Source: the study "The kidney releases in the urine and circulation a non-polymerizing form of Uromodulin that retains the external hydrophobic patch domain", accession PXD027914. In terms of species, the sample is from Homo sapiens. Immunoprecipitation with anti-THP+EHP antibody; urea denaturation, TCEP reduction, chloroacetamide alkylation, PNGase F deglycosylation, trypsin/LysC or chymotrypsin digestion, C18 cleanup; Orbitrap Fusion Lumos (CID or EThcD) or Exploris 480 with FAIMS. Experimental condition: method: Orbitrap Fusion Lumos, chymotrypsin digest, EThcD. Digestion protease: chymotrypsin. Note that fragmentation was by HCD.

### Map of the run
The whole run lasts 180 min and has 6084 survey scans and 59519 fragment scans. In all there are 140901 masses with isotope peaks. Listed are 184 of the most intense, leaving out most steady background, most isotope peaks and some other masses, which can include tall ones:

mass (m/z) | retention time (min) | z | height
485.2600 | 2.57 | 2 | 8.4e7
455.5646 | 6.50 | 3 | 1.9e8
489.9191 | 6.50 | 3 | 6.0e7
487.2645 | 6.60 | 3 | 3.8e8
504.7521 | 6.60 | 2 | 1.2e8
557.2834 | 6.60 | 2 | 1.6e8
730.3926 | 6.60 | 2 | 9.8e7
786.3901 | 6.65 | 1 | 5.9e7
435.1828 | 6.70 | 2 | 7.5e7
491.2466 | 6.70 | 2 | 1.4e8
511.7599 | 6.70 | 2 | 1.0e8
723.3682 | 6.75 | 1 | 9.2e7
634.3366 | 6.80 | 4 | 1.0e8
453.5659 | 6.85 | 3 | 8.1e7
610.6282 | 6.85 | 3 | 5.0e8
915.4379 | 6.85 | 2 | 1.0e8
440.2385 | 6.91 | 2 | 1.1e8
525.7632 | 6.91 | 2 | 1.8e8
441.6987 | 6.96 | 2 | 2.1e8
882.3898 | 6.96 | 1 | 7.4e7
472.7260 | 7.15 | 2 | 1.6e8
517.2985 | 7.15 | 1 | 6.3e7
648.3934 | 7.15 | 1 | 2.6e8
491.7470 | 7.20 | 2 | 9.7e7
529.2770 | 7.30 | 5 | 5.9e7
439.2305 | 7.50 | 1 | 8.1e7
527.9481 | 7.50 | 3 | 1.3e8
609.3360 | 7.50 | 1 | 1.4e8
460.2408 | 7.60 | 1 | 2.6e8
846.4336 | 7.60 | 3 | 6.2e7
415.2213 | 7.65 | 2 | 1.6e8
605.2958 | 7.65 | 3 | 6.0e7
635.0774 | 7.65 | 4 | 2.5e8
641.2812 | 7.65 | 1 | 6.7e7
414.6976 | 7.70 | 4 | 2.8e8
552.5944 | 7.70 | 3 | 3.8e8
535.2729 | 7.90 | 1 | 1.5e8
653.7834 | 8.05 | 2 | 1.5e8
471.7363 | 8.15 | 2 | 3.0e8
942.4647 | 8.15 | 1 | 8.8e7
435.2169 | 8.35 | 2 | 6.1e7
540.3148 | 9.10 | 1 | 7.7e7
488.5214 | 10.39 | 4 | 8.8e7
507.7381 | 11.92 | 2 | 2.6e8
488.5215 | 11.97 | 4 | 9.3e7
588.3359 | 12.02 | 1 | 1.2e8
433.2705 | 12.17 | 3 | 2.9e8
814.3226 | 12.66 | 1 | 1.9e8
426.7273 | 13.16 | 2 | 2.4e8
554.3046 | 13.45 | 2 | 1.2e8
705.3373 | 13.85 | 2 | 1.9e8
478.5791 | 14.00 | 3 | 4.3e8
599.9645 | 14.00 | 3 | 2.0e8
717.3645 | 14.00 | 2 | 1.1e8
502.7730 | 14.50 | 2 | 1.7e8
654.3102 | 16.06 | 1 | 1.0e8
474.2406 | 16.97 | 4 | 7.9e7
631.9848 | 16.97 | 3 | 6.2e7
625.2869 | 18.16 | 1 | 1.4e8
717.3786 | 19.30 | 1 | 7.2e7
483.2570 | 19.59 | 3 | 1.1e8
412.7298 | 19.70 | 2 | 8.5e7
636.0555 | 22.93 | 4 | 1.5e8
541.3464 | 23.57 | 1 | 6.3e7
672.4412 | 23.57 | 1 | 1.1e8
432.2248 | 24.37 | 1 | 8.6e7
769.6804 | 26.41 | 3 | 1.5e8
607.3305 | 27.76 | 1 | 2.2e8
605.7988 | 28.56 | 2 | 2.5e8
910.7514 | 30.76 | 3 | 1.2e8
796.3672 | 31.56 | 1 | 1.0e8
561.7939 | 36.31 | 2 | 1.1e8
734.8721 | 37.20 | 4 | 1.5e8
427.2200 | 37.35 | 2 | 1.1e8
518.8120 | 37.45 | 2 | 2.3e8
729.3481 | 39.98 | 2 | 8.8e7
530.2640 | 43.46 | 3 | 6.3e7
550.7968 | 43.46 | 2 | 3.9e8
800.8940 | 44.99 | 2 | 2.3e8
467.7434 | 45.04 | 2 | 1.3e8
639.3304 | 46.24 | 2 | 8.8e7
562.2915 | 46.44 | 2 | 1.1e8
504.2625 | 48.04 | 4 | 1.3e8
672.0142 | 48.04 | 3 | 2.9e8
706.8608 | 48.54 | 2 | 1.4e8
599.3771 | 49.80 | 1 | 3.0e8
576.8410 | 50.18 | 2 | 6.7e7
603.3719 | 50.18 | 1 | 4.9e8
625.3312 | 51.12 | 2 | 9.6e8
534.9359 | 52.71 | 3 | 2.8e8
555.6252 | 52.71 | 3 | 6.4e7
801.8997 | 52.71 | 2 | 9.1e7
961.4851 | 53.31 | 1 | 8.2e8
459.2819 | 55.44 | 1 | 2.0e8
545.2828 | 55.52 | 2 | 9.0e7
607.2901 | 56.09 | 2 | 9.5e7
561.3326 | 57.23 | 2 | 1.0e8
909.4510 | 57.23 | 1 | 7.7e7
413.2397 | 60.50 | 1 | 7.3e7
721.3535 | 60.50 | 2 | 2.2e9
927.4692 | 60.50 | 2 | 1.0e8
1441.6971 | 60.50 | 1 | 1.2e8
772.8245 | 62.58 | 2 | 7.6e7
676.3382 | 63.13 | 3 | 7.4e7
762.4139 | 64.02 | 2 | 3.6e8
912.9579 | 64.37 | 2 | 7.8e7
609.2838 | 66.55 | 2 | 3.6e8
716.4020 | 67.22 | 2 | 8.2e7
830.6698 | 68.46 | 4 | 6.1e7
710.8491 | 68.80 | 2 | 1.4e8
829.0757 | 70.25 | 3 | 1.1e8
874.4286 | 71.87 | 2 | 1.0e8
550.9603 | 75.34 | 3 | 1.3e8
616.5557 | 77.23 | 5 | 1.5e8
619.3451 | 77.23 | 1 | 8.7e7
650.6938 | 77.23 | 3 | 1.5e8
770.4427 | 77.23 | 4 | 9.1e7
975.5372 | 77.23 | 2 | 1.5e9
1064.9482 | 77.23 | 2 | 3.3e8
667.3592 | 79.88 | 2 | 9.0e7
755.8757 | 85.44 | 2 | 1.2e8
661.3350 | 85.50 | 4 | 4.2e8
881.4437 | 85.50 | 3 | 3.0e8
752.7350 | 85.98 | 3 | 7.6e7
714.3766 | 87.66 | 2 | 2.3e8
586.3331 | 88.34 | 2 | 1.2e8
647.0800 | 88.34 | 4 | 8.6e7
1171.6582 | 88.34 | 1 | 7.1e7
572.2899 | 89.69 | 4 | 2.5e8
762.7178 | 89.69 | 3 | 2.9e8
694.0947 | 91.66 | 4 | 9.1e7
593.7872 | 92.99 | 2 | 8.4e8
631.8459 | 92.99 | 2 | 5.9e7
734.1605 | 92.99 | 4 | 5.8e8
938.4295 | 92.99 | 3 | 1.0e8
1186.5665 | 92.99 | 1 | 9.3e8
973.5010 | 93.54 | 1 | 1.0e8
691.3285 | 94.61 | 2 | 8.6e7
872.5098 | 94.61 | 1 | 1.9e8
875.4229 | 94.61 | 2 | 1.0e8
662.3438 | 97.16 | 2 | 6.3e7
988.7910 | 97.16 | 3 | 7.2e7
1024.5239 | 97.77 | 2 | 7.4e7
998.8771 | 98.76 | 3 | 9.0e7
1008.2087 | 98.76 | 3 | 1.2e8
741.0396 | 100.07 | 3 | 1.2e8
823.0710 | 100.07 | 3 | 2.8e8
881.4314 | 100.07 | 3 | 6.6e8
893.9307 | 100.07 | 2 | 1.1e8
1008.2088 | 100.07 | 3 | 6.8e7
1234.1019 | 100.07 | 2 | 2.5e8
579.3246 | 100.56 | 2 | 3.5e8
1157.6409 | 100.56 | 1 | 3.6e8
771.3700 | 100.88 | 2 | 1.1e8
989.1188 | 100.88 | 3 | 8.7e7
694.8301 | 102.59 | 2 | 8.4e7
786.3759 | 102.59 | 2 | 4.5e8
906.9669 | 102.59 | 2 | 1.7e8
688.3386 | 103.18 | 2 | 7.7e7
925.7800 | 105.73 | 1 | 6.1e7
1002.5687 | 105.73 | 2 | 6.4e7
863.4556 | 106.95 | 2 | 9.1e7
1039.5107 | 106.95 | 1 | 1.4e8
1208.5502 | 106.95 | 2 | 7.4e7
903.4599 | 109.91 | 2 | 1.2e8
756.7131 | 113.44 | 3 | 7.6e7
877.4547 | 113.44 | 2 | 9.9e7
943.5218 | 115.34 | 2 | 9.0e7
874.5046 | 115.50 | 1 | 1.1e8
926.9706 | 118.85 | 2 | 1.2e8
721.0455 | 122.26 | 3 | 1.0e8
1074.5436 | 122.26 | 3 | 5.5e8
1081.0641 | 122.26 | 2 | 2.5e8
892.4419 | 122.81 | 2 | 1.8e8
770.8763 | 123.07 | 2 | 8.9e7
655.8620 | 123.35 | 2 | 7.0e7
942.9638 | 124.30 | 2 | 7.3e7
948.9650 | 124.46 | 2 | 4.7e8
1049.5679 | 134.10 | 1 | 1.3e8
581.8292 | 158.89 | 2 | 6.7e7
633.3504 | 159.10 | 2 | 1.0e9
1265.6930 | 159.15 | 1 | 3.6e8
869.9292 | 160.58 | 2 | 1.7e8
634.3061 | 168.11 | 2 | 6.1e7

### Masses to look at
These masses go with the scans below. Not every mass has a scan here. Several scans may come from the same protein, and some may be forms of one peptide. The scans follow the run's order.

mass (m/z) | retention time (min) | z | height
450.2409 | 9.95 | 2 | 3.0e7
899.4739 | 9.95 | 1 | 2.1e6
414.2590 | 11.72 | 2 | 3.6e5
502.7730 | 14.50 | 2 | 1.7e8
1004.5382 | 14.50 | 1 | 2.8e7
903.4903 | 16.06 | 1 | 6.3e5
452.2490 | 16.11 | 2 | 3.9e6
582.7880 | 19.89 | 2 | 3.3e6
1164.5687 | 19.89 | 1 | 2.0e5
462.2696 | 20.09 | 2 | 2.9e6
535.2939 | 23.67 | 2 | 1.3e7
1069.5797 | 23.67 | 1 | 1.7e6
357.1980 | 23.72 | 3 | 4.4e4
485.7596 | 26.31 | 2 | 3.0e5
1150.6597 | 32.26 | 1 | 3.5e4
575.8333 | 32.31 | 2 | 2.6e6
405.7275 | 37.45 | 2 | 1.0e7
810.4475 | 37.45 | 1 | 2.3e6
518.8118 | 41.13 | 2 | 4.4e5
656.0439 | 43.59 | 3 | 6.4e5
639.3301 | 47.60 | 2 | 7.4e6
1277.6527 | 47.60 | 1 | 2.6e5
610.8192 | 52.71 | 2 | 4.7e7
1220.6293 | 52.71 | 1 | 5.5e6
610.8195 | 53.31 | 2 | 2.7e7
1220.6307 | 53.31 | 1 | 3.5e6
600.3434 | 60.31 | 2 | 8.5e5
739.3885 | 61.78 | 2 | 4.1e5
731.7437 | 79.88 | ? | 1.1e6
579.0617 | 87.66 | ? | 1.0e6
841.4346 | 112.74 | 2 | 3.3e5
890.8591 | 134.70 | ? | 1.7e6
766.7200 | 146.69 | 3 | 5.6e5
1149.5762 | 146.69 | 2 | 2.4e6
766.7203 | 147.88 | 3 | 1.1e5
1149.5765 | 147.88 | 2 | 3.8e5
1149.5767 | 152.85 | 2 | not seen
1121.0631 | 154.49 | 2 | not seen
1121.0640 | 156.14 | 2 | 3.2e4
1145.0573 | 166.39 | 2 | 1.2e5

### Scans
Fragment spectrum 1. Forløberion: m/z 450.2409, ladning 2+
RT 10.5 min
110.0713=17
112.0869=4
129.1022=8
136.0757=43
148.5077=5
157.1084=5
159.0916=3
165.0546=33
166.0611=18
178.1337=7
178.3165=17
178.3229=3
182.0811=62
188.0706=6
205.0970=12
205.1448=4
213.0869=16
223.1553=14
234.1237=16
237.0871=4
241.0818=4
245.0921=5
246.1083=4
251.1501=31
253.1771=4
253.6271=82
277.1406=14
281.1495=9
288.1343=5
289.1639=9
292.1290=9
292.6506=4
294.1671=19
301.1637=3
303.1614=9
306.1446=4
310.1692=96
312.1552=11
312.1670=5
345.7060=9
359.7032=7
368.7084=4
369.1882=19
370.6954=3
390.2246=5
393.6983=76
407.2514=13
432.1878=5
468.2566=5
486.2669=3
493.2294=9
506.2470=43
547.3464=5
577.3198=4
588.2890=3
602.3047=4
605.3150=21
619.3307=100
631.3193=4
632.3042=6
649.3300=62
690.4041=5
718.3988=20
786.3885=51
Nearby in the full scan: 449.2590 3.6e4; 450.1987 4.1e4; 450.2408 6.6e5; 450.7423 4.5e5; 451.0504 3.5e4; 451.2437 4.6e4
Rank 1: LHRPDVY (confidence 99%)
From: Immunoglobulin heavy constant mu (IGHM, P01871) (or a close relative)
Fragment ions: 110.0713 = Imm-H, 112.0869 = Imm-R-NH3, 136.0757 = Imm-Y, 182.0811 = y1, 213.0869 = PD internal, 223.1553 = a2, 251.1501 = b2, 281.1495 = y2, 294.1671 = HR internal, 301.1637 = b5-H2O++, 310.1692 = b5++, 312.1552 = PDV internal, 359.7032 = b6++, 369.1882 = RPD internal, 390.2246 = b3-NH3, 393.6983 = y6++, 407.2514 = b3, 468.2566 = RPDV internal, 493.2294 = y4, 506.2470 = HRPD internal, 602.3047 = b5-NH3, 619.3307 = b5, 631.3193 = y5-H2O, 632.3042 = y5-NH3, 649.3300 = y5, 690.4041 = a6, 718.3988 = b6, 786.3885 = y6

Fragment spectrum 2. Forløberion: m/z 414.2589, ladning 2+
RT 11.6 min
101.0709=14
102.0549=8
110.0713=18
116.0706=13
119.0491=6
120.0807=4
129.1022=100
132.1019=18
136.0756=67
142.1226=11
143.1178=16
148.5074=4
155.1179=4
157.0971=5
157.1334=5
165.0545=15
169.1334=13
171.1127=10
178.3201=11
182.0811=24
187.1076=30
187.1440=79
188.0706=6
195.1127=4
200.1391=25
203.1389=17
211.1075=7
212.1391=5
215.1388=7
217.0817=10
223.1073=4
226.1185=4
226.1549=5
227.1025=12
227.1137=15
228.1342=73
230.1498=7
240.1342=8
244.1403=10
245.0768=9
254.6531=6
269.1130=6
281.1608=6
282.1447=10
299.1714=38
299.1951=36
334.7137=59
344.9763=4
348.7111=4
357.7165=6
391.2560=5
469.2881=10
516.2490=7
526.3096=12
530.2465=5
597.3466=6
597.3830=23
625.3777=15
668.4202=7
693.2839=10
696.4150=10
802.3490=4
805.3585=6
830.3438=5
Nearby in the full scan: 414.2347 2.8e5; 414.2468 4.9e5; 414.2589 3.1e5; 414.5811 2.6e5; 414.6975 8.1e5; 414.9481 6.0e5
Rank 1: SRPKGVAL (confidence 85%)
From: Immunoglobulin heavy constant mu (IGHM, P01871) (or a close relative)
Fragment ions: 132.1019 = y1, 203.1389 = y2, 227.1137 = b2-NH3, 244.1403 = b2, 254.6531 = b5-H2O++, 348.7111 = b7++, 469.2881 = b4, 526.3096 = b5, 597.3830 = a6, 625.3777 = b6, 668.4202 = a7, 696.4150 = b7

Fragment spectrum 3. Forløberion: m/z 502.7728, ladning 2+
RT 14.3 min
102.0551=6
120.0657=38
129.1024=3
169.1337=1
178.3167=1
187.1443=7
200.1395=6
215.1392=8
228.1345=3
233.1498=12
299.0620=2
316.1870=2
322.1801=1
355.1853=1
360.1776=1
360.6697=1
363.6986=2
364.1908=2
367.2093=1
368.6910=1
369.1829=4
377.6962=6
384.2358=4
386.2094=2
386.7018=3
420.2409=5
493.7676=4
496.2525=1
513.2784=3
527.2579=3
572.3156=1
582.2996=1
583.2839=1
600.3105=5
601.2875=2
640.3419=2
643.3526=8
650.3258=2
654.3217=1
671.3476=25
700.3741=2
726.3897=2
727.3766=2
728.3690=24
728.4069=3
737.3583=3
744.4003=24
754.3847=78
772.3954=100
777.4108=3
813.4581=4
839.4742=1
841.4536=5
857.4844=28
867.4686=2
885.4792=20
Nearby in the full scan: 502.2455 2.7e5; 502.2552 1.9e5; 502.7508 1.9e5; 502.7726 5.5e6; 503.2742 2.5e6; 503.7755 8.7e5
Rank 1: NLRESATIT (confidence 99%)
From: Immunoglobulin heavy constant mu (IGHM, P01871) (or a close relative)
Fragment ions: 102.0551 = y1-H2O, 120.0657 = y1, 200.1395 = a2, 215.1392 = y2-H2O, 228.1345 = b2, 233.1498 = y2, 316.1870 = y3-H2O, 367.2093 = b3-NH3, 377.6962 = b7-H2O++, 384.2358 = b3, 386.7018 = b7++, 493.7676 = precursor-H2O++, 496.2525 = b4-NH3, 513.2784 = b4, 572.3156 = a5, 582.2996 = b5-H2O, 583.2839 = b5-NH3, 600.3105 = b5, 643.3526 = a6, 654.3217 = b6-NH3, 671.3476 = b6, 744.4003 = a7, 754.3847 = b7-H2O, 772.3954 = b7, 777.4108 = y7, 857.4844 = a8, 867.4686 = b8-H2O, 885.4792 = b8

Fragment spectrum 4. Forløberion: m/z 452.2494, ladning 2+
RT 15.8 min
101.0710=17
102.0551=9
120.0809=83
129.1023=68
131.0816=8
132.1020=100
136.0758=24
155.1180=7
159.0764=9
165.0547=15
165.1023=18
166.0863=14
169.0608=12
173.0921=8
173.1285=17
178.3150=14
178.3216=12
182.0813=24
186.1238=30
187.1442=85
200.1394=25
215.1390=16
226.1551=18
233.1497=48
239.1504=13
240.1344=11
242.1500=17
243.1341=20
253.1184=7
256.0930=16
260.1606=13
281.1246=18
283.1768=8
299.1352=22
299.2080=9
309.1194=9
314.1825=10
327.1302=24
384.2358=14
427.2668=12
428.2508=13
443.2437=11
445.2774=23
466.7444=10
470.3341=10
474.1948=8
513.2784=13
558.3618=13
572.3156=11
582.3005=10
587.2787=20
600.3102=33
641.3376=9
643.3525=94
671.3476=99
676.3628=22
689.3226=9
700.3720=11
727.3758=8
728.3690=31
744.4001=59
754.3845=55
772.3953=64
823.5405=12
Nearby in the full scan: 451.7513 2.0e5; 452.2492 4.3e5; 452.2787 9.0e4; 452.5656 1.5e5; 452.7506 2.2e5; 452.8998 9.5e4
Relative to scan 3, the neutral mass is about 101.05 Da lighter. The peaks in common include that scan's b3, b4, b5, b6 and b7. Moved by the same mass: scan 3's y2 to 132.1020 (y1 here), y7 to 676.3628 (y6 here).
Rank 1: NLRESATI (confidence 99%)
From: Immunoglobulin heavy constant mu (IGHM, P01871) (or a close relative)
Fragment ions: 102.0551 = Imm-E, 132.1020 = y1, 200.1394 = a2, 215.1390 = y2-H2O, 233.1497 = y2, 384.2358 = b3, 443.2437 = precursor-H2O++, 513.2784 = b4, 572.3156 = a5, 582.3005 = b5-H2O, 600.3102 = b5, 643.3525 = a6, 671.3476 = b6, 676.3628 = y6, 744.4001 = a7, 754.3845 = b7-H2O, 772.3953 = b7

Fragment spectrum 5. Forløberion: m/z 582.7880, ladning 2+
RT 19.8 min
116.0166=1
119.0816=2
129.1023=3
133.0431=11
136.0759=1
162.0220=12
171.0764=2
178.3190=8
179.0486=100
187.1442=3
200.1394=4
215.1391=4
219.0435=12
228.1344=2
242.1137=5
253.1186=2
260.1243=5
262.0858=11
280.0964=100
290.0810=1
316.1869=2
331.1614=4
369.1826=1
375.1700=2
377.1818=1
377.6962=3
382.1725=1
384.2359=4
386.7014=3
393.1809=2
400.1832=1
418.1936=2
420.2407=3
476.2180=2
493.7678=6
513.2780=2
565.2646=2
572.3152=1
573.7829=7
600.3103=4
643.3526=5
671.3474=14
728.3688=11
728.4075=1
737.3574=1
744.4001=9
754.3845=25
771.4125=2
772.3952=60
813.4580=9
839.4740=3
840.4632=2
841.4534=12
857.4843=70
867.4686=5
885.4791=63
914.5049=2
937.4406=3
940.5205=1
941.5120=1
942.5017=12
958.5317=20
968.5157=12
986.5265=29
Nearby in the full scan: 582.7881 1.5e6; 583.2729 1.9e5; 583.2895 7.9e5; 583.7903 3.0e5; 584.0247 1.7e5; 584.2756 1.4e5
Against scan 3, this peptide measures about 160.03 Da heavier. Recurring here: scan 3's b2, b3, b4, b5, b6, b7, b7++ and b8. Moved by the same mass: that scan's y1 to 280.0964 (y2 here), y2 to 393.1809 (y3 here), y7 to 937.4406 (y8 here).
Rank 1: NLRESATITC(cam) (confidence 99%)
From: Immunoglobulin heavy constant mu (IGHM, P01871) (or a close relative)
Fragment ions: 133.0431 = Imm-C(cam), 179.0486 = y1, 187.1442 = TI-CO internal, 200.1394 = a2, 215.1391 = TI internal, 228.1344 = b2, 242.1137 = SAT-H2O internal, 260.1243 = SAT internal, 262.0858 = y2-H2O, 280.0964 = y2, 316.1869 = TIT internal, 375.1700 = y3-H2O, 377.6962 = b7-H2O++, 384.2359 = b3, 386.7014 = b7++, 393.1809 = y3, 476.2180 = y4-H2O, 493.7678 = b9++, 513.2780 = b4, 565.2646 = y5, 572.3152 = a5, 573.7829 = precursor-H2O++, 600.3103 = b5, 643.3526 = a6, 671.3474 = b6, 744.4001 = a7, 754.3845 = b7-H2O, 772.3952 = b7, 857.4843 = a8, 867.4686 = b8-H2O, 885.4791 = b8, 937.4406 = y8, 958.5317 = a9, 968.5157 = b9-H2O, 986.5265 = b9

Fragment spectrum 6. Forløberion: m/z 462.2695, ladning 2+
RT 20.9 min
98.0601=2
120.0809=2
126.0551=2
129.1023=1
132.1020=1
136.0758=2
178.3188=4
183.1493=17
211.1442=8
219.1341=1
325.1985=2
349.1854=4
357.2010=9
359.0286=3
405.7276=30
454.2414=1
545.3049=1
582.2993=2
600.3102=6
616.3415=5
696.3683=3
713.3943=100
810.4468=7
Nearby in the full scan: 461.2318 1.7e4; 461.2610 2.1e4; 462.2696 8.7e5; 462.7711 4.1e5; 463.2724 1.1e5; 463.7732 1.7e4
Rank 1: LPPAREQL (confidence 99%)
From: Immunoglobulin heavy constant mu (IGHM, P01871) (or a close relative)
Fragment ions: 132.1020 = y1, 183.1493 = a2, 211.1442 = b2, 325.1985 = PAR internal, 357.2010 = y6++, 405.7276 = y7++, 454.2414 = PARE internal, 545.3049 = y4, 582.2993 = PAREQ internal, 616.3415 = y5, 696.3683 = y6-NH3, 713.3943 = y6, 810.4468 = y7

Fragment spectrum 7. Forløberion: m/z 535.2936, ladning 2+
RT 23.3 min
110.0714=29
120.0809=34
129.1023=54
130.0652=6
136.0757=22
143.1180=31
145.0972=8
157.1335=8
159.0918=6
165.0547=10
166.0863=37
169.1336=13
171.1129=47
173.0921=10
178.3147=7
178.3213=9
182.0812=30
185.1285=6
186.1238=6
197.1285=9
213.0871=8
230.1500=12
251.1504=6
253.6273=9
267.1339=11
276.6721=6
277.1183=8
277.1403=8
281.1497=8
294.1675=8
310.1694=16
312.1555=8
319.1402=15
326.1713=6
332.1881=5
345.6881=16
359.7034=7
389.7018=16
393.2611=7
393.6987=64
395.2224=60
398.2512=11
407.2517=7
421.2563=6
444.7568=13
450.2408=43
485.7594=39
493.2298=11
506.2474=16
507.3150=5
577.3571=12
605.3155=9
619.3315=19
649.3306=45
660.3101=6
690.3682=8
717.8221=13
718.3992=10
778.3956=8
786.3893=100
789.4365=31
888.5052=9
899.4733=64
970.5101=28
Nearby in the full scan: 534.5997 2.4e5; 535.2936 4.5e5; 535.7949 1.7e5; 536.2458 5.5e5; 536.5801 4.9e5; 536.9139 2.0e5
Relative to scan 1, this peptide measures about 170.11 Da heavier. The peaks in common include scan 1's y1, y2, y4, y5, y6 and y6++. Shifted by that mass, divided by the ion's charge: that scan's b2 to 421.2563 (b4 here), b3 to 577.3571 (b5 here), b5 to 789.4365 (b7 here), b5++ to 395.2224 (b7++ here), b6 to 888.5052 (b8 here).
Rank 1: VALHRPDVY (confidence 99%)
From: Immunoglobulin heavy constant mu (IGHM, P01871) (or a close relative)
Fragment ions: 110.0714 = Imm-H, 136.0757 = Imm-Y, 143.1180 = a2, 157.1335 = AL-CO internal, 171.1129 = b2, 182.0812 = y1, 185.1285 = AL internal, 213.0871 = PD internal, 251.1504 = LH internal, 281.1497 = y2, 294.1675 = HR internal, 312.1555 = PDV internal, 393.2611 = a4, 393.6987 = y6++, 395.2224 = b7++, 407.2517 = LHR internal, 421.2563 = b4, 444.7568 = b8++, 450.2408 = y7++, 485.7594 = y8++, 493.2298 = y4, 506.2474 = HRPD internal, 577.3571 = b5, 649.3306 = y5, 786.3893 = y6, 789.4365 = b7, 888.5052 = b8, 899.4733 = y7, 970.5101 = y8

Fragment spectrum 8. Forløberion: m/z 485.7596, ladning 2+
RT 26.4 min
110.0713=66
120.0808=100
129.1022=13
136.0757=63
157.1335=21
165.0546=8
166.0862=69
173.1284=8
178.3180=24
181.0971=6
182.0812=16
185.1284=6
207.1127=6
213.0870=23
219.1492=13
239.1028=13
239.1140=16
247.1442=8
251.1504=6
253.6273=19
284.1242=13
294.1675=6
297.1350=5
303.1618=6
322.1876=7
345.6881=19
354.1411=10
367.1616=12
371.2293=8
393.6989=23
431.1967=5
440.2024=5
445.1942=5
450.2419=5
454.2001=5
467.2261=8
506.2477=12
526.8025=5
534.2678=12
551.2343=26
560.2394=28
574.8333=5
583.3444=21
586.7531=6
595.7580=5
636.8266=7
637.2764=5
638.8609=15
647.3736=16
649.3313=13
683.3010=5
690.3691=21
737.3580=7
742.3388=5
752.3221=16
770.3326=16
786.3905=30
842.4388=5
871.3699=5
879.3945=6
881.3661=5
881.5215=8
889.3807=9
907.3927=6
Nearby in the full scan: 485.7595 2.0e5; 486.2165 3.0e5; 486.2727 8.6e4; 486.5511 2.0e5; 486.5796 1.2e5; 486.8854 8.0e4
Compared with scan 1, this peptide measures about 71.04 Da heavier. Recurring here: scan 1's y1, y5, y6 and y6++. Moved by the same mass, divided by the ion's charge: scan 1's b2 to 322.1876 (b3 here), b5 to 690.3691 (b6 here), b5++ to 345.6881 (b6++ here).
Rank 1: ALHRPDVY (confidence 99%)
From: Immunoglobulin heavy constant mu (IGHM, P01871) (or a close relative)
Fragment ions: 110.0713 = Imm-H, 136.0757 = Imm-Y, 157.1335 = a2, 182.0812 = y1, 185.1284 = b2, 322.1876 = b3, 345.6881 = b6++, 393.6989 = y6++, 450.2419 = y7++, 506.2477 = HRPD internal, 649.3313 = y5, 690.3691 = b6, 786.3905 = y6

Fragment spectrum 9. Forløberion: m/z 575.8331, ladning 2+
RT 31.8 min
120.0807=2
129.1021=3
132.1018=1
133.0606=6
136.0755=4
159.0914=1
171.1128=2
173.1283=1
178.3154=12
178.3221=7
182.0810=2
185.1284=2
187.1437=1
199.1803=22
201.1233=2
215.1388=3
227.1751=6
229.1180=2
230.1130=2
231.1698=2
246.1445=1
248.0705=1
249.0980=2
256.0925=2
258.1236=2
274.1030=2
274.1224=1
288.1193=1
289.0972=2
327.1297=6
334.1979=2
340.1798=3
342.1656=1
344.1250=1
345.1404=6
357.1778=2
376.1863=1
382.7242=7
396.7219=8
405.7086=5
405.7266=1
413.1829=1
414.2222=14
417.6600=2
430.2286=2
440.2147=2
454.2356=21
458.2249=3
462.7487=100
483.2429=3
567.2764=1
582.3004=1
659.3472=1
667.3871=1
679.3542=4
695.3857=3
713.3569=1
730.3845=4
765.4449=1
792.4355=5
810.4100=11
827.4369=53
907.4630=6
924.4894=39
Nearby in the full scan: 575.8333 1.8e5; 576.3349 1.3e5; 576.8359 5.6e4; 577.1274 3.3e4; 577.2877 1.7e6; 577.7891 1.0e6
Rank 1: LLPPAREQLN (confidence 99%)
From: Immunoglobulin heavy constant mu (IGHM, P01871) (or a close relative)
Fragment ions: 133.0606 = y1, 199.1803 = a2, 227.1751 = b2, 229.1180 = y2-NH3, 246.1445 = y2, 357.1778 = y3-NH3, 405.7086 = y7-NH3++, 414.2222 = y7++, 454.2356 = y8-NH3++, 462.7487 = y8++, 582.3004 = PAREQ internal, 659.3472 = y5, 679.3542 = PPAREQ internal, 695.3857 = PAREQL internal, 713.3569 = y6-NH3, 730.3845 = y6, 810.4100 = y7-NH3, 827.4369 = y7, 907.4630 = y8-NH3, 924.4894 = y8

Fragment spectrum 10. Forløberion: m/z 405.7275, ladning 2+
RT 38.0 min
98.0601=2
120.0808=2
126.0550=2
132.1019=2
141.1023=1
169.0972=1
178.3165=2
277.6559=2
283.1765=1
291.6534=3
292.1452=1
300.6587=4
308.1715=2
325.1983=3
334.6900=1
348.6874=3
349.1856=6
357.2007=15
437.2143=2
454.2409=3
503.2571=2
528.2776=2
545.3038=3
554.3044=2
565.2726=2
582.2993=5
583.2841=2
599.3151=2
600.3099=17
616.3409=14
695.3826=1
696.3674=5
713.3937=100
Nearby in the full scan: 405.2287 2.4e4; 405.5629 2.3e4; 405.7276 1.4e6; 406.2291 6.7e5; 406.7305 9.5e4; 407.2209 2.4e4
Against scan 6, the neutral mass is about 113.08 Da lighter. Shared peaks include that scan's y1, y4, y5, y6 and y6++.
Rank 1: PPAREQL (confidence 99%)
From: Immunoglobulin heavy constant mu (IGHM, P01871) (or a close relative)
Fragment ions: 132.1019 = y1, 141.1023 = PA-CO internal, 169.0972 = PA internal, 325.1983 = PAR internal, 348.6874 = y6-NH3++, 357.2007 = y6++, 454.2409 = PARE internal, 528.2776 = y4-NH3, 545.3038 = y4, 582.2993 = PAREQ internal, 599.3151 = y5-NH3, 616.3409 = y5, 695.3826 = y6-H2O, 696.3674 = y6-NH3, 713.3937 = y6

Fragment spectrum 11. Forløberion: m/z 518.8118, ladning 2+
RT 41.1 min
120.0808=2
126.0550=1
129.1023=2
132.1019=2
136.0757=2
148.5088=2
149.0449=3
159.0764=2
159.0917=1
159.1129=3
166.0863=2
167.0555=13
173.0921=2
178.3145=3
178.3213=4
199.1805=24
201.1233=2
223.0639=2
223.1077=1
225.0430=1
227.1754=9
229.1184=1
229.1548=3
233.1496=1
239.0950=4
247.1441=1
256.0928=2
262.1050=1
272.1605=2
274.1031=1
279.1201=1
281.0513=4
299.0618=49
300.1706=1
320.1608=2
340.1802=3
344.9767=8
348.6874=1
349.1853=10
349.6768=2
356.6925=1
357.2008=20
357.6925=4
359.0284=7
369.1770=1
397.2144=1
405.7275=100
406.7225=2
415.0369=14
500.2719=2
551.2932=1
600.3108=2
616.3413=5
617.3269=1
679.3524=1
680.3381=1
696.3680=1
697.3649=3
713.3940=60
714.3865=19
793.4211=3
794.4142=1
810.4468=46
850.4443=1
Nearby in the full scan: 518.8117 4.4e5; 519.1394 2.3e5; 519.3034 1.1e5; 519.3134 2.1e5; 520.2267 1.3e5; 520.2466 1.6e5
Against scan 6, the neutral mass is about 113.08 Da heavier. The peaks in common include that scan's y1, y5, y6, y6++, y7 and y7++.
Rank 1: LLPPAREQL (confidence 99%)
From: Immunoglobulin heavy constant mu (IGHM, P01871) (or a close relative)
Fragment ions: 132.1019 = y1, 199.1805 = a2, 227.1754 = b2, 348.6874 = y6-NH3++, 357.2008 = y6++, 397.2144 = y7-NH3++, 405.7275 = y7++, 551.2932 = PPARE internal, 616.3413 = y5, 679.3524 = PPAREQ internal, 696.3680 = y6-NH3, 713.3940 = y6, 793.4211 = y7-NH3, 810.4468 = y7

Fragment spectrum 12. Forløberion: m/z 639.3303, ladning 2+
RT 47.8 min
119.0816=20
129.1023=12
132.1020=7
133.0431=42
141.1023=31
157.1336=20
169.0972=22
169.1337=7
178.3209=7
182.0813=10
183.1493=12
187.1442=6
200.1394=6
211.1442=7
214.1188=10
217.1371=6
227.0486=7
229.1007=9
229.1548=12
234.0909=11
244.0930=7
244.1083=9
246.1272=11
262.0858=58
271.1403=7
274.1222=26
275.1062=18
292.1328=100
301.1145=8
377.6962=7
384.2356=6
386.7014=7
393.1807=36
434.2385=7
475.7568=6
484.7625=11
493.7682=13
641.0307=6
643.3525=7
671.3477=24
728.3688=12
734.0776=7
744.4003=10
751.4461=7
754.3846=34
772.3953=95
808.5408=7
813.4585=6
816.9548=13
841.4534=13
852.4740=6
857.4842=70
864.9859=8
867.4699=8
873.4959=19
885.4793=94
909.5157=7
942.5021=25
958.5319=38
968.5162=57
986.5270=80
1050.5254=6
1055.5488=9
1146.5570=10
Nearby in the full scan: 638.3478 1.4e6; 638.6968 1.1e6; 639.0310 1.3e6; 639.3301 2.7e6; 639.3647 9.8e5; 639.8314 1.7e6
Against scan 5, the neutral mass is about 113.08 Da heavier. Shared peaks include scan 5's b3, b6, b7, b7++, b8, b9 and b9++. Shifted by that mass: that scan's y1 to 292.1328 (y2 here), y2 to 393.1807 (y3 here), y8 to 1050.5254 (y9 here).
Rank 1: NLRESATITC(cam)L (confidence 99%)
From: Immunoglobulin heavy constant mu (IGHM, P01871) (or a close relative)
Fragment ions: 132.1020 = y1, 133.0431 = Imm-C(cam), 200.1394 = a2, 234.0909 = TC(cam)-CO internal, 262.0858 = TC(cam) internal, 274.1222 = y2-H2O, 292.1328 = y2, 377.6962 = b7-H2O++, 384.2356 = b3, 386.7014 = b7++, 393.1807 = y3, 434.2385 = b8-H2O++, 484.7625 = b9-H2O++, 493.7682 = b9++, 643.3525 = a6, 671.3477 = b6, 744.4003 = a7, 754.3846 = b7-H2O, 772.3953 = b7, 857.4842 = a8, 867.4699 = b8-H2O, 885.4793 = b8, 958.5319 = a9, 968.5162 = b9-H2O, 986.5270 = b9, 1050.5254 = y9, 1146.5570 = b10

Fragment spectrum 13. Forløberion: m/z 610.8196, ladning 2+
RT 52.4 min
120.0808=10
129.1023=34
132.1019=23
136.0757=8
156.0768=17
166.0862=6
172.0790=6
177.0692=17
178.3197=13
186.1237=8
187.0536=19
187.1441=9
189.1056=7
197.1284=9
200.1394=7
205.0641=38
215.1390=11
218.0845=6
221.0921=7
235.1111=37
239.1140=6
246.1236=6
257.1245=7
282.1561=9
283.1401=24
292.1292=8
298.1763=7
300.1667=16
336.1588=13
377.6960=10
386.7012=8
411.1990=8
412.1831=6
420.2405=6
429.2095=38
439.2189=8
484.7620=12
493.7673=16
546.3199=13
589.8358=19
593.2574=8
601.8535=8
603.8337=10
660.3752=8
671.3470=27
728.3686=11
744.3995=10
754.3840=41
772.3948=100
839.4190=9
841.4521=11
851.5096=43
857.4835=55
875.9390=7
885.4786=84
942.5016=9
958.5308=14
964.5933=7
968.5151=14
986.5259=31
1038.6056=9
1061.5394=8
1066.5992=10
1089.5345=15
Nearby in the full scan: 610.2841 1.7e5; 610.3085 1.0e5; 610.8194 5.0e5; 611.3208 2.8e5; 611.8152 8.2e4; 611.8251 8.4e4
Against scan 12, this peptide measures about 57.02 Da lighter. The peaks in common include scan 12's b6, b7, b7++, b8, b9, b9++ and y1. Shifted by that mass: that scan's b10 to 1089.5345, y2 to 235.1111, y3 to 336.1588.
Rank 1: NLRESATITCL (confidence 99%)
From: Immunoglobulin heavy constant mu (IGHM, P01871) (or a close relative)
Fragment ions: 132.1019 = y1, 177.0692 = TC-CO internal, 187.0536 = TC-H2O internal, 187.1441 = TI-CO internal, 197.1284 = TI-H2O internal, 200.1394 = a2, 205.0641 = TC internal, 215.1390 = TI internal, 235.1111 = y2, 336.1588 = y3, 377.6960 = b7-H2O++, 386.7012 = b7++, 484.7620 = b9-H2O++, 493.7673 = b9++, 671.3470 = b6, 744.3995 = a7, 754.3840 = b7-H2O, 772.3948 = b7, 857.4835 = a8, 885.4786 = b8, 958.5308 = a9, 968.5151 = b9-H2O, 986.5259 = b9, 1061.5394 = a10, 1089.5345 = b10

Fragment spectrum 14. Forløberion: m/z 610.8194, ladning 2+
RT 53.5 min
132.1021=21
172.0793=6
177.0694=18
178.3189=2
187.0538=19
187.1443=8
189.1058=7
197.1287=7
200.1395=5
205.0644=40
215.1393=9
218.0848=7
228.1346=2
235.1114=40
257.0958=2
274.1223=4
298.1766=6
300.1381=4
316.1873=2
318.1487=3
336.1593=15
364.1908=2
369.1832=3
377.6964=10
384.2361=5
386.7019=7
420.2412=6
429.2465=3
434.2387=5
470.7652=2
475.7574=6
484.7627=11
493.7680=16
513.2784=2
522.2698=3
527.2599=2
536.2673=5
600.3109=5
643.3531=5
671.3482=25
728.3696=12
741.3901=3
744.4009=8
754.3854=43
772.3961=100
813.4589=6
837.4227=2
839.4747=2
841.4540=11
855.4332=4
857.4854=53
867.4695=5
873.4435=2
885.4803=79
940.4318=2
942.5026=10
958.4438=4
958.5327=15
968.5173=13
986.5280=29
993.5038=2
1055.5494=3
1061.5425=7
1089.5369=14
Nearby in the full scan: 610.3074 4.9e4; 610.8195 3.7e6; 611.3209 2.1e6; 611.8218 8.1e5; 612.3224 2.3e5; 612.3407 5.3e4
The same precursor as scan 13. Recurring here: scan 13's b7++, b8, b9, b9++, b10, y1, y2 and y3.
Rank 1: NLRESATITCL (confidence 99%)
From: Immunoglobulin heavy constant mu (IGHM, P01871) (or a close relative)
Fragment ions: 132.1021 = y1, 177.0694 = TC-CO internal, 187.0538 = TC-H2O internal, 187.1443 = TI-CO internal, 197.1287 = TI-H2O internal, 200.1395 = a2, 205.0644 = TC internal, 215.1393 = TI internal, 228.1346 = b2, 235.1114 = y2, 298.1766 = TIT-H2O internal, 316.1873 = TIT internal, 318.1487 = y3-H2O, 336.1593 = y3, 377.6964 = b7-H2O++, 384.2361 = b3, 386.7019 = b7++, 434.2387 = b8-H2O++, 484.7627 = b9-H2O++, 493.7680 = b9++, 513.2784 = b4, 536.2673 = b10-H2O++, 600.3109 = b5, 643.3531 = a6, 671.3482 = b6, 744.4009 = a7, 754.3854 = b7-H2O, 772.3961 = b7, 857.4854 = a8, 867.4695 = b8-H2O, 885.4803 = b8, 958.5327 = a9, 968.5173 = b9-H2O, 986.5280 = b9, 993.5038 = y9, 1061.5425 = a10, 1089.5369 = b10

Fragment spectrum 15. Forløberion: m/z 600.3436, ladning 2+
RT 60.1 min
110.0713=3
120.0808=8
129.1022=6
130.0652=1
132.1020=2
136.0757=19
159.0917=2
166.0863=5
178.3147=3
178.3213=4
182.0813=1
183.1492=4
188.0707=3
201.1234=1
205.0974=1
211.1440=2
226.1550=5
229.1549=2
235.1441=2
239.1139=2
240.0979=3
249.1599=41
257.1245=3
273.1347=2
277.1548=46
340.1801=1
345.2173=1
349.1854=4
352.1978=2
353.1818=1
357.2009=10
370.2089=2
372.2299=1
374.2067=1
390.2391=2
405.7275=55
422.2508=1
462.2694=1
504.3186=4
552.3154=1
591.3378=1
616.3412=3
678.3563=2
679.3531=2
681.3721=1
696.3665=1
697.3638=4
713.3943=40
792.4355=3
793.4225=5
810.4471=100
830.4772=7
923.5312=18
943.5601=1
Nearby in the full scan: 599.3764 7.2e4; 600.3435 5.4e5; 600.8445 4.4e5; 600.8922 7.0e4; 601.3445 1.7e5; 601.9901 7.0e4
Relative to scan 11, the neutral mass is about 163.06 Da heavier. Shared peaks include that scan's y1, y5, y6, y6++, y7 and y7++. Moved by the same mass: scan 11's b2 to 390.2391 (b3 here).
Rank 1: YLLPPAREQL (confidence 99%)
From: Immunoglobulin heavy constant mu (IGHM, P01871) (or a close relative)
Fragment ions: 132.1020 = y1, 136.0757 = Imm-Y, 183.1492 = LP-CO internal, 211.1440 = LP internal, 249.1599 = a2, 277.1548 = b2, 357.2009 = y6++, 372.2299 = b3-H2O, 390.2391 = b3, 405.7275 = y7++, 422.2508 = PPAR internal, 462.2694 = y8++, 591.3378 = precursor-H2O++, 616.3412 = y5, 679.3531 = PPAREQ internal, 696.3665 = y6-NH3, 713.3943 = y6, 792.4355 = y7-H2O, 793.4225 = y7-NH3, 810.4471 = y7, 923.5312 = y8

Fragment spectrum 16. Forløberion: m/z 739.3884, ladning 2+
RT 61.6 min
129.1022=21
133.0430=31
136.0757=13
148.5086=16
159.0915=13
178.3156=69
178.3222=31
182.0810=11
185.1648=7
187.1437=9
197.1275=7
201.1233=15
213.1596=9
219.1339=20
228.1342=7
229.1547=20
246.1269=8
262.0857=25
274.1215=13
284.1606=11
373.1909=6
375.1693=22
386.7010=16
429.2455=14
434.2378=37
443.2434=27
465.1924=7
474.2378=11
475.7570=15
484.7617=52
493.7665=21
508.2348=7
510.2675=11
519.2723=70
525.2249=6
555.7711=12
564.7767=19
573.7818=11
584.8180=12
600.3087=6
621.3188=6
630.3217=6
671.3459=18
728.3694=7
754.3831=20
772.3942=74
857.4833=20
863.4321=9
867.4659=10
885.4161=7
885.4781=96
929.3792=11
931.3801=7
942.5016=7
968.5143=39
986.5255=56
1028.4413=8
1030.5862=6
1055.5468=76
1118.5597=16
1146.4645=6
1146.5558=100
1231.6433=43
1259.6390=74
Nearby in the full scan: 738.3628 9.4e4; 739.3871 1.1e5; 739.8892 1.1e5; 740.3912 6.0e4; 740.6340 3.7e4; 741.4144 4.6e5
Compared with scan 12, the neutral mass is about 200.12 Da heavier. The peaks in common include that scan's b6, b7, b7++, b8, b9, b9++ and b10.
Rank 1: NLRESATITC(cam)LVT (confidence 99%)
From: Immunoglobulin heavy constant mu (IGHM, P01871) (or a close relative)
Fragment ions: 133.0430 = Imm-C(cam), 185.1648 = LV-CO internal, 201.1233 = y2-H2O, 213.1596 = LV internal, 219.1339 = y2, 228.1342 = b2, 246.1269 = C(cam)L-CO internal, 262.0857 = TC(cam) internal, 274.1215 = C(cam)L internal, 373.1909 = C(cam)LV internal, 375.1693 = ITC(cam) internal, 386.7010 = b7++, 434.2378 = b8-H2O++, 443.2434 = b8++, 474.2378 = y4-H2O, 484.7617 = b9-H2O++, 493.7665 = b9++, 564.7767 = b10-H2O++, 573.7818 = b10++, 600.3087 = b5, 621.3188 = b11-H2O++, 630.3217 = b11++, 671.3459 = b6, 754.3831 = b7-H2O, 772.3942 = b7, 857.4833 = a8, 867.4659 = b8-H2O, 885.4781 = b8, 968.5143 = b9-H2O, 986.5255 = b9, 1118.5597 = a10, 1146.5558 = b10, 1231.6433 = a11, 1259.6390 = b11

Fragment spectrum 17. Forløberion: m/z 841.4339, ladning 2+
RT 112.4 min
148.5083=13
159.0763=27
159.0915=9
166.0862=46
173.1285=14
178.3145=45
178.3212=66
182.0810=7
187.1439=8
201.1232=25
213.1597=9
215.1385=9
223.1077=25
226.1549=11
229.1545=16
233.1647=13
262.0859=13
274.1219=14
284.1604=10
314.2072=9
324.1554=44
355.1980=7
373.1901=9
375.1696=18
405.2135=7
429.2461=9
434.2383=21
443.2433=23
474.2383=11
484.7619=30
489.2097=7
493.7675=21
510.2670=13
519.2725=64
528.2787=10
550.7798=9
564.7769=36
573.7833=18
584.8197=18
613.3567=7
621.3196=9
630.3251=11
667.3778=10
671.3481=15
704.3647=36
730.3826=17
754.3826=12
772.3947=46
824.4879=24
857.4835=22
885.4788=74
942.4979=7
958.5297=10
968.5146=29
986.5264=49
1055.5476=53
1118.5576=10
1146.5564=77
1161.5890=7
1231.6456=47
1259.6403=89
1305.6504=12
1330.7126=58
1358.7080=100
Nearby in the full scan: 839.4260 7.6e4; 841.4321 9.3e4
Against scan 16, the neutral mass is about 204.09 Da heavier. The peaks in common include scan 16's b8, b8++, b9, b9++, b10, b10++, b11 and b11++.
Rank 1: NLRESATITC(cam)LVTGF (confidence 99%)
From: Immunoglobulin heavy constant mu (IGHM, P01871) (or a close relative)
Fragment ions: 159.0763 = SA internal, 166.0862 = y1, 173.1285 = VT-CO internal, 187.1439 = TI-CO internal, 201.1232 = VT internal, 213.1597 = LV internal, 215.1385 = TI internal, 223.1077 = y2, 262.0859 = TC(cam) internal, 274.1219 = C(cam)L internal, 314.2072 = LVT internal, 324.1554 = y3, 373.1901 = C(cam)LV internal, 375.1696 = ITC(cam) internal, 405.2135 = y4-H2O, 434.2383 = b8-H2O++, 443.2433 = b8++, 474.2383 = TC(cam)LV internal, 484.7619 = b9-H2O++, 493.7675 = b9++, 564.7769 = b10-H2O++, 573.7833 = b10++, 621.3196 = b11-H2O++, 630.3251 = b11++, 671.3481 = b6, 730.3826 = b13++, 754.3826 = b7-H2O, 772.3947 = b7, 857.4835 = a8, 885.4788 = b8, 958.5297 = a9, 968.5146 = b9-H2O, 986.5264 = b9, 1118.5576 = a10, 1146.5564 = b10, 1231.6456 = a11, 1259.6403 = b11, 1330.7126 = a12, 1358.7080 = b12

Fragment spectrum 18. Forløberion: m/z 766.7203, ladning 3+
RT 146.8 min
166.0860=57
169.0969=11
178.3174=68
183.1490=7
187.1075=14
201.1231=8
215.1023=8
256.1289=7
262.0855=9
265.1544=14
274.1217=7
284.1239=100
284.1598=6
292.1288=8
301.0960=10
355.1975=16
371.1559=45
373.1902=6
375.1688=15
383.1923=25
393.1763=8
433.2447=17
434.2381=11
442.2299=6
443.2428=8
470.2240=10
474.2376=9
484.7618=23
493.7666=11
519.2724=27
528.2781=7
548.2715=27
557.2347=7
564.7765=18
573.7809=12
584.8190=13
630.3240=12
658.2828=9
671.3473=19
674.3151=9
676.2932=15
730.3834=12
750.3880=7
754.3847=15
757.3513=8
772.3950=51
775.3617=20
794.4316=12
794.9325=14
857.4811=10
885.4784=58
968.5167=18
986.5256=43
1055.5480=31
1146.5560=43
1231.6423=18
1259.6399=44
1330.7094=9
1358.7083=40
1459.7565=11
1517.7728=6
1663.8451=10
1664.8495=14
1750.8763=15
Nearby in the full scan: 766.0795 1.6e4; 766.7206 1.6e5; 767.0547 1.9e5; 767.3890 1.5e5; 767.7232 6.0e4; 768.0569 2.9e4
Compared with scan 17, the neutral mass is about 616.29 Da heavier. Shared peaks include that scan's b9++, b10, b10++, b11, b11++, b12, b13++ and y1.
Rank 1: NLRESATITC(cam)LVTGFSPADVF (confidence 99%)
From: Immunoglobulin heavy constant mu (IGHM, P01871) (or a close relative)
Fragment ions: 166.0860 = y1, 169.0969 = PA internal, 187.1075 = DV-CO internal, 201.1231 = VT internal, 215.1023 = DV internal, 256.1289 = SPA internal, 262.0855 = TC(cam) internal, 265.1544 = y2, 274.1217 = C(cam)L internal, 284.1239 = PAD internal, 292.1288 = GFS internal, 371.1559 = SPAD internal, 373.1902 = C(cam)LV internal, 375.1688 = ITC(cam) internal, 383.1923 = PADV internal, 393.1763 = TGFS internal, 434.2381 = b8-H2O++, 443.2428 = b8++, 474.2376 = TC(cam)LV internal, 484.7618 = b9-H2O++, 493.7666 = b9++, 548.2715 = y5, 564.7765 = b10-H2O++, 573.7809 = b10++, 630.3240 = b11++, 671.3473 = b6, 730.3834 = b13++, 754.3847 = b7-H2O, 772.3950 = b7, 857.4811 = a8, 885.4784 = b8, 968.5167 = b9-H2O, 986.5256 = b9, 1146.5560 = b10, 1231.6423 = a11, 1259.6399 = b11, 1330.7094 = a12, 1358.7083 = b12, 1459.7565 = b13, 1663.8451 = b15, 1664.8495 = b15 M+1, 1750.8763 = b16

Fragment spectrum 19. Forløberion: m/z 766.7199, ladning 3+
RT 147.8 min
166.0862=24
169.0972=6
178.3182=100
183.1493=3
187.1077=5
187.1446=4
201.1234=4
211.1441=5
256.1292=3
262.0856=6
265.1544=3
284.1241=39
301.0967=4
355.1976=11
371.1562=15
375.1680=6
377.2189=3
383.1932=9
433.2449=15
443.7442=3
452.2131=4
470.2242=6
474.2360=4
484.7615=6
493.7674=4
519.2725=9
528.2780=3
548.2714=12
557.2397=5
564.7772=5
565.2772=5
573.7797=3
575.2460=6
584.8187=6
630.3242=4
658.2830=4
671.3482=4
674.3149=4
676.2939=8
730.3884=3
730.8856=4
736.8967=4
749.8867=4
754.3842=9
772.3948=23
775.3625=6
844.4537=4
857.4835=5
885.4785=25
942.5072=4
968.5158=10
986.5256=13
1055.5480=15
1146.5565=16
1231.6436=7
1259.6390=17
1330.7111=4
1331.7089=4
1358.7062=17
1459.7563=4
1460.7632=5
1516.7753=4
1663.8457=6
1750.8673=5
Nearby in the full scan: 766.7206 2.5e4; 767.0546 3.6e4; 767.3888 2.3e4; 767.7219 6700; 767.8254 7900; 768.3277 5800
Same precursor as scan 18. Recurring here: scan 18's b12, b13, b13++, b15, b16, y1, y2 and y5.
Rank 1: NLRESATITC(cam)LVTGFSPADVF (confidence 99%)
From: Immunoglobulin heavy constant mu (IGHM, P01871) (or a close relative)
Fragment ions: 166.0862 = y1, 256.1292 = SPA internal, 265.1544 = y2, 284.1241 = PAD internal, 371.1562 = SPAD internal, 375.1680 = ITC(cam) internal, 383.1932 = PADV internal, 474.2360 = TC(cam)LV internal, 484.7615 = b9-H2O++, 493.7674 = b9++, 548.2714 = y5, 564.7772 = b10-H2O++, 565.2772 = b10-H2O++ M+1, 573.7797 = b10++, 630.3242 = b11++, 671.3482 = b6, 730.3884 = b13++, 730.8856 = b13++ M+1, 749.8867 = b14-H2O++, 754.3842 = b7-H2O, 772.3948 = b7, 857.4835 = a8, 885.4785 = b8, 968.5158 = b9-H2O, 986.5256 = b9, 1146.5565 = b10, 1231.6436 = a11, 1259.6390 = b11, 1330.7111 = a12, 1331.7089 = a12 M+1, 1358.7062 = b12, 1459.7563 = b13, 1460.7632 = b13 M+1, 1516.7753 = b14, 1663.8457 = b15, 1750.8673 = b16

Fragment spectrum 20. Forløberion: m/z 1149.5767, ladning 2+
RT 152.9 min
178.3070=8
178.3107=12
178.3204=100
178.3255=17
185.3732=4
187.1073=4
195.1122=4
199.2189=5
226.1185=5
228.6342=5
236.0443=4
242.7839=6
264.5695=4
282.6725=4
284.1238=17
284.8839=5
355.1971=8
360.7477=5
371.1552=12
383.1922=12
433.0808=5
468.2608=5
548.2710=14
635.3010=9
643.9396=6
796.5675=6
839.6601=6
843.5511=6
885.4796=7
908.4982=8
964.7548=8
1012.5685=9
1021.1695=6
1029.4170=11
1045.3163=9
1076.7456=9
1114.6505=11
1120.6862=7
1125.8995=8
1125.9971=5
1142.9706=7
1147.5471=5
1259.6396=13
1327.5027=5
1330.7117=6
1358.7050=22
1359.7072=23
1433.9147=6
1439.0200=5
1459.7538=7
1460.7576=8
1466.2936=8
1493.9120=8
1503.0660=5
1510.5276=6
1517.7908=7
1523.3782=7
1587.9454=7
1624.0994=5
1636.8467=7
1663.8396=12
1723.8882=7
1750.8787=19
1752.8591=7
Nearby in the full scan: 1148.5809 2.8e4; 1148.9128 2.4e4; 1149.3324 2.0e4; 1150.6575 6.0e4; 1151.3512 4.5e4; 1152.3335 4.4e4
The same neutral mass as scan 18, at another charge, but 6 min later. The peaks in common include scan 18's b8, b11, b12, b13, b15, b16 and y5.
Rank 1: NLRESATITC(cam)LVTGFSPADVF (confidence 90%)
From: Immunoglobulin heavy constant mu (IGHM, P01871) (or a close relative)
Fragment ions: 548.2710 = y5, 635.3010 = y6, 885.4796 = b8, 1259.6396 = b11, 1330.7117 = a12, 1358.7050 = b12, 1359.7072 = b12 M+1, 1459.7538 = b13, 1460.7576 = b13 M+1, 1663.8396 = b15, 1750.8787 = b16

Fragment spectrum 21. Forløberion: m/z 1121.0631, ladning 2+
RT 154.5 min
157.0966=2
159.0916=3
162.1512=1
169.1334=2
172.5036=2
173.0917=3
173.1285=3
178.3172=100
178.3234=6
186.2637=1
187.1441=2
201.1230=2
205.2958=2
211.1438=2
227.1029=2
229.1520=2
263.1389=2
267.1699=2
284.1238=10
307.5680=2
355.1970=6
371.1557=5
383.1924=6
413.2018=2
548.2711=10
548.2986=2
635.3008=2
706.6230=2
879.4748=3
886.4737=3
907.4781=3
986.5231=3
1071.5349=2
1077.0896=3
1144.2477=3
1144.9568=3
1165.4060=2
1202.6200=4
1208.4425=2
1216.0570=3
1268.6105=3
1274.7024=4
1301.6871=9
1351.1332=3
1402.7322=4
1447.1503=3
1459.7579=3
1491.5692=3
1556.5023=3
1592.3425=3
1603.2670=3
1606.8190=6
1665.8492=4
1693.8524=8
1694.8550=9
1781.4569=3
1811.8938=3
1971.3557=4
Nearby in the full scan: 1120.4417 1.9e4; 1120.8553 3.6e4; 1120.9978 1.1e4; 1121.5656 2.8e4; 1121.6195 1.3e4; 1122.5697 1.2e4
Compared with scan 19, this peptide measures about 57.03 Da lighter. The peaks in common include scan 19's b9 and y5. Moved by the same mass: scan 19's b11 to 1202.6200, b12 to 1301.6871, b13 to 1402.7322, b14 to 1459.7579, b15 to 1606.8190.
Rank 1: NLRESATITCLVTGFSPADVF (confidence 90%)
From: Immunoglobulin heavy constant mu (IGHM, P01871) (or a close relative)
Fragment ions: 548.2711 = y5, 635.3008 = y6, 986.5231 = b9, 1202.6200 = b11, 1301.6871 = b12, 1402.7322 = b13, 1459.7579 = b14, 1606.8190 = b15, 1665.8492 = a16, 1693.8524 = b16, 1694.8550 = b16 M+1

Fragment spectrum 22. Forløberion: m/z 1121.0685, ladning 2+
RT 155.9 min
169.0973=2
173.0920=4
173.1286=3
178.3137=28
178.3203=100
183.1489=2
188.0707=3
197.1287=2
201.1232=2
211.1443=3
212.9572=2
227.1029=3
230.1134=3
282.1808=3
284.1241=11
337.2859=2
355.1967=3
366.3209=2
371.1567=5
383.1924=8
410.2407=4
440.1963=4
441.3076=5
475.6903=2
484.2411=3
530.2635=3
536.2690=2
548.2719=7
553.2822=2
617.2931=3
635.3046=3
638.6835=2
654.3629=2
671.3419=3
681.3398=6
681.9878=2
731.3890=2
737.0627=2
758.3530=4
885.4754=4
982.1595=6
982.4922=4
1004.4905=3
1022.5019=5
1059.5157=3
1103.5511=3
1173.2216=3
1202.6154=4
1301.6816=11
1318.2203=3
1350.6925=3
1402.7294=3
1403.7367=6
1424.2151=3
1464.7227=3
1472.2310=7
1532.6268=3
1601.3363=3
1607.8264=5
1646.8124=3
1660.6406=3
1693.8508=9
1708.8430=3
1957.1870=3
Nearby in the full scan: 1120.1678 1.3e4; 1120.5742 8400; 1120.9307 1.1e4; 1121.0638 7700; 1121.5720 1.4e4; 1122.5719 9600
Same precursor as scan 21. Recurring here: scan 21's b11, b12, b13, b16, y5 and y6.
Rank 1: NLRESATITCLVTGFSPADVF (confidence 90%)
From: Immunoglobulin heavy constant mu (IGHM, P01871) (or a close relative)
Fragment ions: 530.2635 = y5-H2O, 536.2690 = b10-H2O++, 548.2719 = y5, 617.2931 = y6-H2O, 635.3046 = y6, 671.3419 = b6, 885.4754 = b8, 1202.6154 = b11, 1301.6816 = b12, 1402.7294 = b13, 1693.8508 = b16

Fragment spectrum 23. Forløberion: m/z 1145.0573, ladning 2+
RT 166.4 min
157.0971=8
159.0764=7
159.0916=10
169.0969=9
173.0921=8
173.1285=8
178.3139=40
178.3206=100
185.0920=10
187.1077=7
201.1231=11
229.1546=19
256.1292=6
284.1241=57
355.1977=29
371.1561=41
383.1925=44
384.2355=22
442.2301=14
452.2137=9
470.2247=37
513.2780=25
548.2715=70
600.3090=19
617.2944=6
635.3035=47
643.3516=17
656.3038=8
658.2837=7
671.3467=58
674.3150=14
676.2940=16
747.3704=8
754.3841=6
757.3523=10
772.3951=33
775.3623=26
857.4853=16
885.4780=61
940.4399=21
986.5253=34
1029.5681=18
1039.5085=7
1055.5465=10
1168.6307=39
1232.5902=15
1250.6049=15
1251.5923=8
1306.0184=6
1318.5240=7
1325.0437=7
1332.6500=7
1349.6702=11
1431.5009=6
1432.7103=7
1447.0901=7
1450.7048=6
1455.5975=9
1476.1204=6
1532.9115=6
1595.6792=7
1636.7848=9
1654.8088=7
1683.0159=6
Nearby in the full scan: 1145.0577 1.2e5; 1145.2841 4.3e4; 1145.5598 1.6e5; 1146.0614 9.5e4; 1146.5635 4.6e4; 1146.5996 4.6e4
Against scan 19, the neutral mass is about 9.04 Da lighter. Shared peaks include scan 19's b6, b7, b8, b9 and y5. Moved by the same mass: that scan's b11 to 1250.6049, b12 to 1349.6702, b15 to 1654.8088.
Rank 1: NLRESATITC(triox)LVTGFSPADVF (confidence 90%)
From: Immunoglobulin heavy constant mu (IGHM, P01871) (or a close relative)
Fragment ions: 256.1292 = SPA internal, 284.1241 = PAD internal, 371.1561 = SPAD internal, 383.1925 = PADV internal, 384.2355 = b3, 513.2780 = b4, 548.2715 = y5, 600.3090 = b5, 617.2944 = y6-H2O, 635.3035 = y6, 643.3516 = a6, 671.3467 = b6, 772.3951 = b7, 857.4853 = a8, 885.4780 = b8, 940.4399 = y9, 986.5253 = b9, 1039.5085 = y10, 1232.5902 = b11-H2O, 1250.6049 = b11, 1332.6500 = b12-NH3, 1349.6702 = b12, 1432.7103 = b13-H2O, 1636.7848 = b15-H2O, 1654.8088 = b15

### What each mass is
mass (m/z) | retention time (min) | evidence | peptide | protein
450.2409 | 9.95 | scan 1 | LHRPDVY | IGHM (or a close relative)
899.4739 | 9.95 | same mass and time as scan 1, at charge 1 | LHRPDVY | IGHM (or a close relative)
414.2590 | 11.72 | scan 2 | SRPKGVAL | IGHM (or a close relative)
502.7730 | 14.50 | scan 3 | NLRESATIT | IGHM (or a close relative)
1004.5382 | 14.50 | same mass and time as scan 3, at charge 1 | NLRESATIT | IGHM (or a close relative)
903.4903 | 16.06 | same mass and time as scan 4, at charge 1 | NLRESATI | IGHM (or a close relative)
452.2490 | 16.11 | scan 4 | NLRESATI | IGHM (or a close relative)
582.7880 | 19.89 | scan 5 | NLRESATITC(cam) | IGHM (or a close relative)
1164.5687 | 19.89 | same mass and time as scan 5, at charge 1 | NLRESATITC(cam) | IGHM (or a close relative)
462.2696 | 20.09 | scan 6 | LPPAREQL | IGHM (or a close relative)
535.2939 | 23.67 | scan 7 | VALHRPDVY | IGHM (or a close relative)
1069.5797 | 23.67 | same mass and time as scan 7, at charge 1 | VALHRPDVY | IGHM (or a close relative)
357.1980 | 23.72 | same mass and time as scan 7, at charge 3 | VALHRPDVY | IGHM (or a close relative)
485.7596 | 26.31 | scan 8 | ALHRPDVY | IGHM (or a close relative)
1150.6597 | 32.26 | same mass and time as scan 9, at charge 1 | LLPPAREQLN | IGHM (or a close relative)
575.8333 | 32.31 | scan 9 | LLPPAREQLN | IGHM (or a close relative)
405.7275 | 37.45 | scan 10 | PPAREQL | IGHM (or a close relative)
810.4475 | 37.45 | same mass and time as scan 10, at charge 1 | PPAREQL | IGHM (or a close relative)
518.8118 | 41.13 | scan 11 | LLPPAREQL | IGHM (or a close relative)
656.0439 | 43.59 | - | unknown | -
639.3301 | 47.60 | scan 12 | NLRESATITC(cam)L | IGHM (or a close relative)
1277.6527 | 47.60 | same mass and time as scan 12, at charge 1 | NLRESATITC(cam)L | IGHM (or a close relative)
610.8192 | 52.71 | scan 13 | NLRESATITCL | IGHM (or a close relative)
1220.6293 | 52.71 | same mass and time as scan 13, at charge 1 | NLRESATITCL | IGHM (or a close relative)
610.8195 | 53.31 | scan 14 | NLRESATITCL | IGHM (or a close relative)
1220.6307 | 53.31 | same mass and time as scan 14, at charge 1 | NLRESATITCL | IGHM (or a close relative)
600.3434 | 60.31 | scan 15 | YLLPPAREQL | IGHM (or a close relative)
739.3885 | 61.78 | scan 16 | NLRESATITC(cam)LVT | IGHM (or a close relative)
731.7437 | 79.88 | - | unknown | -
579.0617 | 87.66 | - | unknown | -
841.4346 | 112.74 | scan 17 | NLRESATITC(cam)LVTGF | IGHM (or a close relative)
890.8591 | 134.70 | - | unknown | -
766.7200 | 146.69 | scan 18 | NLRESATITC(cam)LVTGFSPADVF | IGHM (or a close relative)
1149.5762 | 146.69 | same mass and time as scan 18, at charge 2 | NLRESATITC(cam)LVTGFSPADVF | IGHM (or a close relative)
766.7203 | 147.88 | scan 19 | NLRESATITC(cam)LVTGFSPADVF | IGHM (or a close relative)
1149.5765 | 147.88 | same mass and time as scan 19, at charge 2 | NLRESATITC(cam)LVTGFSPADVF | IGHM (or a close relative)
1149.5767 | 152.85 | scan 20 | NLRESATITC(cam)LVTGFSPADVF | IGHM (or a close relative)
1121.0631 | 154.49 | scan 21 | NLRESATITCLVTGFSPADVF | IGHM (or a close relative)
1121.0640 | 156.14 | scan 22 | NLRESATITCLVTGFSPADVF | IGHM (or a close relative)
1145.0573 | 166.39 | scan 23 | NLRESATITC(triox)LVTGFSPADVF | IGHM (or a close relative)

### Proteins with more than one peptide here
- Scans 1, 2, 3, 4, 5, 6, 7, 8, 9, 10, 11, 12, 13, 14, 15, 16, 17, 18, 19, 20, 21, 22 and 23: 16 peptides of Immunoglobulin heavy constant mu (IGHM, P01871). These scans cover residues 319-362 of its 474 residues. Each could also come from a close relative.